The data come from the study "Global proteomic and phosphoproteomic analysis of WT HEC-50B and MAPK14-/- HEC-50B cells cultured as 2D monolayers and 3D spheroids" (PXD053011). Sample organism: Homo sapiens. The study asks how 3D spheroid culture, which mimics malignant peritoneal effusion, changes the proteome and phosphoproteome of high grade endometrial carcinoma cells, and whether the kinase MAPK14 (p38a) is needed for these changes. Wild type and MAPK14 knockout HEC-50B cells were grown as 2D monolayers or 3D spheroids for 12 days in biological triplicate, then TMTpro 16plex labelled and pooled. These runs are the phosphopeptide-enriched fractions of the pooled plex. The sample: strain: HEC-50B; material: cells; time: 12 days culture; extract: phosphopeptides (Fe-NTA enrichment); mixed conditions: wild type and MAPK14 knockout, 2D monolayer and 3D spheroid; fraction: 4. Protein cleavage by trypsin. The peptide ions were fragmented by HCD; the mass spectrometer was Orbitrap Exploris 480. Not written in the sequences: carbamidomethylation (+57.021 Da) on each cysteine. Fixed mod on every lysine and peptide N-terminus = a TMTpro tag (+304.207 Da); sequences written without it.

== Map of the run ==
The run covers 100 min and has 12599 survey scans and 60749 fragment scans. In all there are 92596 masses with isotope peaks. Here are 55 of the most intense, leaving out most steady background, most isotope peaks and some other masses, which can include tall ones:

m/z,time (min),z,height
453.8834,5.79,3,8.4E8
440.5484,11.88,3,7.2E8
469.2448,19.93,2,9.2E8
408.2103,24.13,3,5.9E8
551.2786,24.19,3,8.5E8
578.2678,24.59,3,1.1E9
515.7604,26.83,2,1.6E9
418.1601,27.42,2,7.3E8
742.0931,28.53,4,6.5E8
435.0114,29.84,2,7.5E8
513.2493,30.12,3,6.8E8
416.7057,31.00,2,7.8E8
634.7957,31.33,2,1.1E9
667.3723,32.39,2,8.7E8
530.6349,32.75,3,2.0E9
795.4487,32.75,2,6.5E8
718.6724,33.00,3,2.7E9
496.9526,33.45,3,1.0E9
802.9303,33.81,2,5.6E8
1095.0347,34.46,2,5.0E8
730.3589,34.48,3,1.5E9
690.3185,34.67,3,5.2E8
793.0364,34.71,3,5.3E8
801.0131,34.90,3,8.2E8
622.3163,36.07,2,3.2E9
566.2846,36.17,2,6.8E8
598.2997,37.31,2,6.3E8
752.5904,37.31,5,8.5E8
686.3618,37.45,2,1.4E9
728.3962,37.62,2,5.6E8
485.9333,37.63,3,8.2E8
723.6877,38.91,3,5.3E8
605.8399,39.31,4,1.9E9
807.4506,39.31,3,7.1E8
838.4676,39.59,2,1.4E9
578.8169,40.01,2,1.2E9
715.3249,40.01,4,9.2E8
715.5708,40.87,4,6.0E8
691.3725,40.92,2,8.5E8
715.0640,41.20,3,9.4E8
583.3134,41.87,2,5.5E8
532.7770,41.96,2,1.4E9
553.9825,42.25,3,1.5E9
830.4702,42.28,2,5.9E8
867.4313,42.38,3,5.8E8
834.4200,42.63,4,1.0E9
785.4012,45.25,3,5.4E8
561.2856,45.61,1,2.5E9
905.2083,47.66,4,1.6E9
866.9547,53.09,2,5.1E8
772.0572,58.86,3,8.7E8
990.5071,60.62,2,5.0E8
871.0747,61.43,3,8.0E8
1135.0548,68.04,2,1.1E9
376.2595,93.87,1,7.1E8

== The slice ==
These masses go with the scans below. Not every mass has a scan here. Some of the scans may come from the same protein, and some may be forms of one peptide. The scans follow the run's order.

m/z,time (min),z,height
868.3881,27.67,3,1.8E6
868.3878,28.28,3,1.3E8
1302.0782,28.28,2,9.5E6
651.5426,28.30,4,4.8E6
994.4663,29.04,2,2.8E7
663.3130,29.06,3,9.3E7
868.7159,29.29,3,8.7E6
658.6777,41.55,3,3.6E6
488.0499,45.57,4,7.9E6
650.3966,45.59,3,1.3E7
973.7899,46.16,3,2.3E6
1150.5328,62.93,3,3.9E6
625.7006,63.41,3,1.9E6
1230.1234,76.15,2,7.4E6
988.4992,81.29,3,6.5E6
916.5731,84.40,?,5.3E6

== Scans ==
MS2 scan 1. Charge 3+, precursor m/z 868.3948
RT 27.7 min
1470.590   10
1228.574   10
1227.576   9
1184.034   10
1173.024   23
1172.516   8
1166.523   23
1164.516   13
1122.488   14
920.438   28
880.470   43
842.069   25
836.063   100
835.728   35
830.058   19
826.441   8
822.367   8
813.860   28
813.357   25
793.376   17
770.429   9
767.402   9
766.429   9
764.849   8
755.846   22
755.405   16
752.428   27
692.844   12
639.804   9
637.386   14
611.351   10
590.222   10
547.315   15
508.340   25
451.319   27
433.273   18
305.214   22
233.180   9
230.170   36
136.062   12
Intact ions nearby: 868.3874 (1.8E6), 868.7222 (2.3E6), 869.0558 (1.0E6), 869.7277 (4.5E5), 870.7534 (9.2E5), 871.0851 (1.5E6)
Likeliest peptide: QNGSNDSDRYS[Phospho]DNEEGK (90%)
Protein: Lamina-associated polypeptide 2, isoform alpha (TMPO, P42166)
Fragment matches:
- 305.214: intact tag
- 433.273: b1
- 451.319: y1
- 508.340: y2
- 547.315: b2
- 637.386: y3
- 639.804: b9^2+
- 755.846: b11-H3PO4^2+
- 766.429: y4
- 793.376: y11-H3PO4^2+
- 813.357: b12-H3PO4^2+
- 813.860: b12-H3PO4^2+ iso1
- 835.728: precursor-H3PO4^3+
- 836.063: precursor-H3PO4^3+ iso1
- 880.470: y5
- 920.438: b6
- 1122.488: b8
- 1227.576: y8-H3PO4
- 1228.574: y8-H3PO4 iso1

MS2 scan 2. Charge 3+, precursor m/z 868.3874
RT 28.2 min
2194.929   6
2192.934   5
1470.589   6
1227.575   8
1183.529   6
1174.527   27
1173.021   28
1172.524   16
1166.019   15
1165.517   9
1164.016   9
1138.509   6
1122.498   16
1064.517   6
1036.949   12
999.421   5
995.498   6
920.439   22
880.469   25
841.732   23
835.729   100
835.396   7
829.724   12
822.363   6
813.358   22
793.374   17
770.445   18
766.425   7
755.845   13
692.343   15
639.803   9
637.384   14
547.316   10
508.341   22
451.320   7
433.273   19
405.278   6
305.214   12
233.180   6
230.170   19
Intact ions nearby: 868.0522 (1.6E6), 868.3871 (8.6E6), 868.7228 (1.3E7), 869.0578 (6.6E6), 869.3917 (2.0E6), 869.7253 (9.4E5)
Same precursor as scan 1. The peaks in common include that scan's b6, b8, b9^2+, y1, y2, y3, y4 and y5.
Likeliest peptide: QNGSNDSDRYS[Phospho]DNEEGK (99%)
Protein: Lamina-associated polypeptide 2, isoform alpha (TMPO, P42166)
Fragment matches:
- 305.214: intact tag
- 405.278: a1
- 433.273: b1
- 451.320: y1
- 508.341: y2
- 547.316: b2
- 637.384: y3
- 639.803: b9^2+
- 692.343: y9-H3PO4^2+
- 755.845: b11-H3PO4^2+
- 766.425: y4
- 793.374: y11-H3PO4^2+
- 813.358: b12-H3PO4^2+
- 835.729: precursor-H3PO4^3+
- 880.469: y5
- 920.439: b6
- 995.498: y6
- 999.421: b15-H3PO4^2+
- 1036.949: y16-H3PO4^2+
- 1064.517: y7-H3PO4
- 1122.498: b8
- 1227.575: y8-H3PO4

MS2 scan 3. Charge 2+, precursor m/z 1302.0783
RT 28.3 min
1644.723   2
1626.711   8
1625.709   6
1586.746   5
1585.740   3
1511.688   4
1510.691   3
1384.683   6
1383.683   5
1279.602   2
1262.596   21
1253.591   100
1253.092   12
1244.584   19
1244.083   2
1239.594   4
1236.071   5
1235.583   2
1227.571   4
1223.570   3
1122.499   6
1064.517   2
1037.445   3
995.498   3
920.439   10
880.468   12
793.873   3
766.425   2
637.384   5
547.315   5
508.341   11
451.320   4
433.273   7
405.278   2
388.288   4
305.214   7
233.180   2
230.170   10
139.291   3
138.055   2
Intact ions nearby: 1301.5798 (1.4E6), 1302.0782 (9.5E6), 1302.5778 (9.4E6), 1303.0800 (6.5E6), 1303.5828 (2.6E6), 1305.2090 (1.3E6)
Same neutral mass as scan 2, at another charge and at about the same time. The peaks in common include that scan's b6, b8, y1, y2, y3, y4, y5 and y6.
Likeliest peptide: QNGSNDSDRYS[Phospho]DNEEGK (99%)
Protein: Lamina-associated polypeptide 2, isoform alpha (TMPO, P42166)
Fragment matches:
- 305.214: intact tag
- 405.278: a1
- 433.273: b1
- 451.320: y1
- 508.341: y2
- 547.315: b2
- 637.384: y3
- 766.425: y4
- 880.468: y5
- 920.439: b6
- 995.498: y6
- 1064.517: y7-H3PO4
- 1122.499: b8
- 1227.571: y8-H3PO4
- 1253.092: precursor-H3PO4^2+
- 1383.683: y9-H3PO4
- 1384.683: y9-H3PO4 iso1
- 1510.691: b11-H3PO4
- 1511.688: b11-H3PO4 iso1
- 1585.740: y11-H3PO4
- 1586.746: y11-H3PO4 iso1
- 1625.709: b12-H3PO4
- 1626.711: b12-H3PO4 iso1

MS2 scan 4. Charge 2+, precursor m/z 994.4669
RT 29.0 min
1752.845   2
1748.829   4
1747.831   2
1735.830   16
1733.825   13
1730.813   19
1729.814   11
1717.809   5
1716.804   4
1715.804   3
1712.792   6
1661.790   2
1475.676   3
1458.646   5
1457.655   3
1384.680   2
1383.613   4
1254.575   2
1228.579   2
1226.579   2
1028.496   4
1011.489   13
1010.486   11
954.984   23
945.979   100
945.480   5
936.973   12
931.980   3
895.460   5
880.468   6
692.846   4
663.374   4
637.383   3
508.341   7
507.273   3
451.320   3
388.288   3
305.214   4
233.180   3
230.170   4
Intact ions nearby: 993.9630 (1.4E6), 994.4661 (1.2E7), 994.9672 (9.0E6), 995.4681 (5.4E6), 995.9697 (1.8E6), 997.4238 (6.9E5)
Compared with scan 2, this peptide measures about 615.22 Da lighter. Shared peaks include that scan's y1, y2, y3 and y5. Shifted by that mass: that scan's b8 to 507.273 (b2 here).
Likeliest peptide: SDRYS[Phospho]DNEEGK (90%)
Protein: Lamina-associated polypeptide 2, isoform alpha (TMPO, P42166)
Fragment matches:
- 305.214: intact tag
- 451.320: y1
- 507.273: b2
- 508.341: y2
- 637.383: y3
- 663.374: b3
- 880.468: y5
- 895.460: b5-H3PO4
- 945.480: precursor-H3PO4^2+
- 1010.486: b6-H3PO4
- 1011.489: b6-H3PO4 iso1

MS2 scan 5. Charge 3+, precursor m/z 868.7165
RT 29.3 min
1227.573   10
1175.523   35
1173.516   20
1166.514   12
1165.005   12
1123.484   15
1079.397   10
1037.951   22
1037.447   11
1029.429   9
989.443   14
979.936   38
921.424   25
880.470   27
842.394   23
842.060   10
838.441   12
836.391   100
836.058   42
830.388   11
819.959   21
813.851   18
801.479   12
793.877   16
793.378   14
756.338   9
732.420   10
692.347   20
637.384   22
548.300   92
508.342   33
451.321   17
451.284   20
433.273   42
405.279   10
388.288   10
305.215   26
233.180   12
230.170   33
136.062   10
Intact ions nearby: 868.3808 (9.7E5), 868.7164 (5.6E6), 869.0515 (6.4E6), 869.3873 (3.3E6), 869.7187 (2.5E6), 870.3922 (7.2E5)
Compared with scan 1, the neutral mass is about 0.97 Da heavier. Recurring here: that scan's b1, y1, y2, y3 and y5.
Likeliest peptide: QN[Deamidated]GS[Phospho]NDSDRYSDNEEGK (80%)
Protein: Lamina-associated polypeptide 2, isoform alpha (TMPO, P42166), if the peptide is right
Fragment matches:
- 305.215: intact tag
- 405.279: a1
- 433.273: b1
- 451.321: y1
- 508.342: y2
- 548.300: b2
- 637.384: y3
- 692.347: y9-H2O^2+
- 756.338: b11-H3PO4^2+
- 793.378: y11-H2O^2+
- 793.877: y11-H2O^2+ iso1
- 813.851: b12-H3PO4^2+
- 836.058: precursor-H3PO4^3+
- 836.391: precursor-H3PO4^3+ iso1
- 880.470: y5
- 979.936: y15-H3PO4^2+
- 1037.447: y16-H3PO4^2+
- 1037.951: y16-H3PO4^2+ iso1
- 1227.573: y8-H2O

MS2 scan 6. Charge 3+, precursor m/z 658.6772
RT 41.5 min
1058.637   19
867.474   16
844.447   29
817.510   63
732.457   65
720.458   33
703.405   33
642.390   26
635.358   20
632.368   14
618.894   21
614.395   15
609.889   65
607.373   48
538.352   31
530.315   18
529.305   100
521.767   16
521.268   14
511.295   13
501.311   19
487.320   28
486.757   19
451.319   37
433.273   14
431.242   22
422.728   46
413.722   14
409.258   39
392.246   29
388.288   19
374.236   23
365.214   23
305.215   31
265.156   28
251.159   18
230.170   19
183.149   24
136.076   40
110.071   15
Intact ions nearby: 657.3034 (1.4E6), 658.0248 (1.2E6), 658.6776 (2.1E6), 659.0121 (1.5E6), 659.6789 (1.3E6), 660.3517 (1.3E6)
Likeliest peptide: SHISDQSPLS[Phospho]SK (90%); SHISDQSPLSS[Phospho]K (5%)
Localization is not certain.
Protein: Lamina-associated polypeptide 2, isoform alpha (TMPO, P42166)
Fragment matches for the first candidate:
- 110.071: Imm-H
- 265.156: b2^2+
- 305.215: intact tag
- 365.214: b4^2+
- 392.246: b1
- 409.258: y5-H3PO4^2+
- 413.722: b5-H2O^2+
- 422.728: b5^2+
- 451.319: y1
- 486.757: b6^2+
- 501.311: a2
- 511.295: b2-H2O
- 521.268: b7-H2O^2+
- 521.767: b7-H2O^2+ iso1
- 529.305: b2
- 538.352: y2
- 607.373: y3-H3PO4
- 614.395: a3
- 642.390: b3
- 720.458: y4-H3PO4
- 817.510: y5-H3PO4
- 844.447: b5

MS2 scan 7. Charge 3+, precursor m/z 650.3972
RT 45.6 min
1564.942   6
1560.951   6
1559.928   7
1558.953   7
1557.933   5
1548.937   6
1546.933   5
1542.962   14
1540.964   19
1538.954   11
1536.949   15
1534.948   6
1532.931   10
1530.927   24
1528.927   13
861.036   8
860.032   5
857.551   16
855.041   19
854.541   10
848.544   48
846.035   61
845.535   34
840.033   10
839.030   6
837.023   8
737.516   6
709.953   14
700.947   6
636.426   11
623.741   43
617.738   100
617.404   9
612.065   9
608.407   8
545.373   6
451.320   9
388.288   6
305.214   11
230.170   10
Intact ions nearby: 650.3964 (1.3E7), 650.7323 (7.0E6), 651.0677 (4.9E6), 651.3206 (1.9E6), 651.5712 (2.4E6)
Likeliest peptide: KVPRLS[Phospho]EK (99%)
Protein: Lamina-associated polypeptide 2, isoform alpha (TMPO, P42166)
Fragment matches:
- 305.214: intact tag
- 451.320: y1
- 545.373: b4^2+
- 617.738: precursor-H3PO4^3+
- 636.426: b6-H3PO4^2+
- 700.947: b7-H3PO4^2+
- 737.516: b1

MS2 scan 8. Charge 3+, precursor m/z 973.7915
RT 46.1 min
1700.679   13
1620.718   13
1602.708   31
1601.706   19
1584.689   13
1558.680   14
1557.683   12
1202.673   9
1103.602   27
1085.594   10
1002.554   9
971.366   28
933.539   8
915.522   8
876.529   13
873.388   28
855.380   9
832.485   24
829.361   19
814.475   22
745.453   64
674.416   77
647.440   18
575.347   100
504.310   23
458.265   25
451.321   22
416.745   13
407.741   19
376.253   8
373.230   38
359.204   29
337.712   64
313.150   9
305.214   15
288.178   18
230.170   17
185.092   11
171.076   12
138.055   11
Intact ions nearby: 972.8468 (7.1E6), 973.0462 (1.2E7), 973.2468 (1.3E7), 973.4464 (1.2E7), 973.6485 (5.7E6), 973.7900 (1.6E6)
Likeliest peptide: AQAVASTSTVPSPSQTMPSCTS[Phospho]PSR (70%); AQAVASTSTVPSPSQTMPS[Phospho]CTSPSR (10%); AQAVASTSTVPSPSQTMPSCT[Phospho]SPSR (5%)
Localization is not certain.
Protein: AN1-type zinc finger protein 2B (ZFAND2B, Q8WV99)
Fragment matches for the first candidate:
- 185.092: int PS
- 305.214: intact tag
- 313.150: int PSQ
- 359.204: y3
- 376.253: b1
- 504.310: b2
- 575.347: b3
- 674.416: b4
- 745.453: b5
- 814.475: b6-H2O
- 832.485: b6
- 873.388: y8-H3PO4
- 915.522: b7-H2O
- 933.539: b7
- 971.366: y8
- 1002.554: b8-H2O
- 1103.602: b9-H2O
- 1202.673: b10-H2O
- 1601.706: y15-H3PO4
- 1602.708: y15-H3PO4 iso1

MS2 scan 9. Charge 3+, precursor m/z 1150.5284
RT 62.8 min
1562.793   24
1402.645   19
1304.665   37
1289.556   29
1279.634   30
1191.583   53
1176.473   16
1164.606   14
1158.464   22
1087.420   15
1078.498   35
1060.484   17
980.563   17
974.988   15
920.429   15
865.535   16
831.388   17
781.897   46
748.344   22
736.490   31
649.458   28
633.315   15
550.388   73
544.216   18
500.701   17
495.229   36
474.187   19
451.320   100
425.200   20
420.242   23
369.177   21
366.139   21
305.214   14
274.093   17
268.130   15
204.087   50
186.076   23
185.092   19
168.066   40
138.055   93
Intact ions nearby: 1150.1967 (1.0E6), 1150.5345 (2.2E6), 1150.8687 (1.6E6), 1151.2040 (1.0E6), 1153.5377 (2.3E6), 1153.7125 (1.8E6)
Likeliest peptide: DSGS[Phospho]DTASAIIPSTTPSVDS[Phospho]DDESVVK isolated at M+1 (65%); DS[Phospho]GSDTASAIIPSTTPSVDS[Phospho]DDESVVK isolated at M+1 (30%)
Localization is not certain.
Protein: Rab11 family-interacting protein 1 (RAB11FIP1, Q6WKZ4)
Fragment matches for the first candidate:
- 185.092: int PS
- 305.214: intact tag
- 420.242: b1
- 451.320: y1
- 550.388: y2
- 633.315: b4-H3PO4
- 649.458: y3
- 736.490: y4
- 748.344: b5-H3PO4
- 781.897: y12-H3PO4^2+
- 865.535: y5
- 920.429: b7-H3PO4
- 974.988: y16-H3PO4^2+
- 980.563: y6
- 1078.498: b9-H3PO4
- 1087.420: b8-H2O
- 1158.464: b9-H2O
- 1164.606: y8-H3PO4
- 1176.473: b9
- 1191.583: b10-H3PO4
- 1279.634: y9-H3PO4
- 1289.556: b10
- 1304.665: b11-H3PO4
- 1402.645: b11
- 1562.793: y12-H3PO4

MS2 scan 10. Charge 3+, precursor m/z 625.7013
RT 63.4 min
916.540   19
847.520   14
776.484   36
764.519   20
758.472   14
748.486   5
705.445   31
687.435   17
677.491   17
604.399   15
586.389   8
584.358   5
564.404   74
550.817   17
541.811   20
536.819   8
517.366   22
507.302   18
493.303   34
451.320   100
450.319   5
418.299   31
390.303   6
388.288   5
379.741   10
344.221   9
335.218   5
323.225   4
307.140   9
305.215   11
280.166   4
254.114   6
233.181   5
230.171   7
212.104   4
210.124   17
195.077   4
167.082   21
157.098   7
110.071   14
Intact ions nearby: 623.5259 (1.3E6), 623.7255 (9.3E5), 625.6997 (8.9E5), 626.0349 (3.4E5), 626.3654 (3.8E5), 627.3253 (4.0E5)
Likeliest peptide: LVSTAAS[Phospho]PSLIK (98%)
Protein: Lamina-associated polypeptide 2, isoform alpha (TMPO, P42166)
Fragment matches:
- 305.215: intact tag
- 390.303: a1
- 418.299: b1
- 451.320: y1
- 517.366: b2
- 564.404: y2
- 586.389: b3-H2O
- 604.399: b3
- 677.491: y3
- 687.435: b4-H2O
- 705.445: b4
- 748.486: a5
- 758.472: b5-H2O
- 764.519: y4
- 776.484: b5
- 847.520: b6
- 916.540: b7-H3PO4

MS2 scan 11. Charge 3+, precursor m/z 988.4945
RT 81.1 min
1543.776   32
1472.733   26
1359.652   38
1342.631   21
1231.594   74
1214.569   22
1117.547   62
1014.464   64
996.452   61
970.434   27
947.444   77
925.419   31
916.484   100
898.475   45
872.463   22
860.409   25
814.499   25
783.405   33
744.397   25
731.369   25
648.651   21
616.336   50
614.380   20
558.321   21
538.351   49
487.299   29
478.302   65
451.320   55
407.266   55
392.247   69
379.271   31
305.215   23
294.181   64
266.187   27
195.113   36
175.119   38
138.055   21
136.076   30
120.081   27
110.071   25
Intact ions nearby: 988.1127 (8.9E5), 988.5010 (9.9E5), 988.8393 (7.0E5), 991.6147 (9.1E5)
Likeliest peptide: SPS[Phospho]WTAPPVIALQNGLSEDEALQR (90%)
Protein: AN1-type zinc finger protein 2B (ZFAND2B, Q8WV99)
Fragment matches:
- 175.119: y1
- 195.113: int PP
- 294.181: int PPV
- 305.215: intact tag
- 392.247: b1
- 407.266: int PPVI
- 478.302: int PPVIA
- 487.299: y4
- 558.321: b3-H3PO4
- 616.336: y5
- 731.369: y6
- 744.397: b4-H3PO4
- 860.409: y7
- 916.484: b6-H3PO4
- 925.419: b5-H2O
- 947.444: y8
- 996.452: b6-H2O
- 1014.464: b6
- 1117.547: y10
- 1214.569: y11-NH3
- 1231.594: y11
- 1342.631: y12-NH3
- 1359.652: y12
- 1472.733: y13
- 1543.776: y14

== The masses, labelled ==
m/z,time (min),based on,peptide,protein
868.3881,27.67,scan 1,QNGSNDSDRYS[Phospho]DNEEGK,TMPO
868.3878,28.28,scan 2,QNGSNDSDRYS[Phospho]DNEEGK,TMPO
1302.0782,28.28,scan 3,QNGSNDSDRYS[Phospho]DNEEGK,TMPO
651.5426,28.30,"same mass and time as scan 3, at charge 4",QNGSNDSDRYS[Phospho]DNEEGK,TMPO
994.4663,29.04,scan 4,SDRYS[Phospho]DNEEGK,TMPO
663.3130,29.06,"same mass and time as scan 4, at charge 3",SDRYS[Phospho]DNEEGK,TMPO
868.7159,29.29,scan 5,QN[Deamidated]GS[Phospho]NDSDRYSDNEEGK (uncertain),"TMPO, if the peptide is right"
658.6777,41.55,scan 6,SHISDQSPLS[Phospho]SK (site uncertain),TMPO
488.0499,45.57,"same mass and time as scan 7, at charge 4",KVPRLS[Phospho]EK,TMPO
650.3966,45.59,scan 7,KVPRLS[Phospho]EK,TMPO
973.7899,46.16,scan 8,AQAVASTSTVPSPSQTMPSCTS[Phospho]PSR (site uncertain),ZFAND2B
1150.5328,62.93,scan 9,DSGS[Phospho]DTASAIIPSTTPSVDS[Phospho]DDESVVK isolated at M+1 (site uncertain),RAB11FIP1
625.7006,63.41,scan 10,LVSTAAS[Phospho]PSLIK,TMPO
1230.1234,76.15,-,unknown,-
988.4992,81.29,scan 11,SPS[Phospho]WTAPPVIALQNGLSEDEALQR,ZFAND2B
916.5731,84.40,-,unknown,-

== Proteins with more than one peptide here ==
- Scans 1, 2, 3, 4, 6, 7 and 10: 5 peptides of Lamina-associated polypeptide 2, isoform alpha (TMPO, P42166). These scans cover residues 174-190, 304-315, 345-356 and 428-435 of its 694 residues. Scan 5 may belong here too.
- Scans 8 and 11: 2 peptides of AN1-type zinc finger protein 2B (ZFAND2B, Q8WV99). These scans cover residues 152-176 and 181-204 of its 257 residues.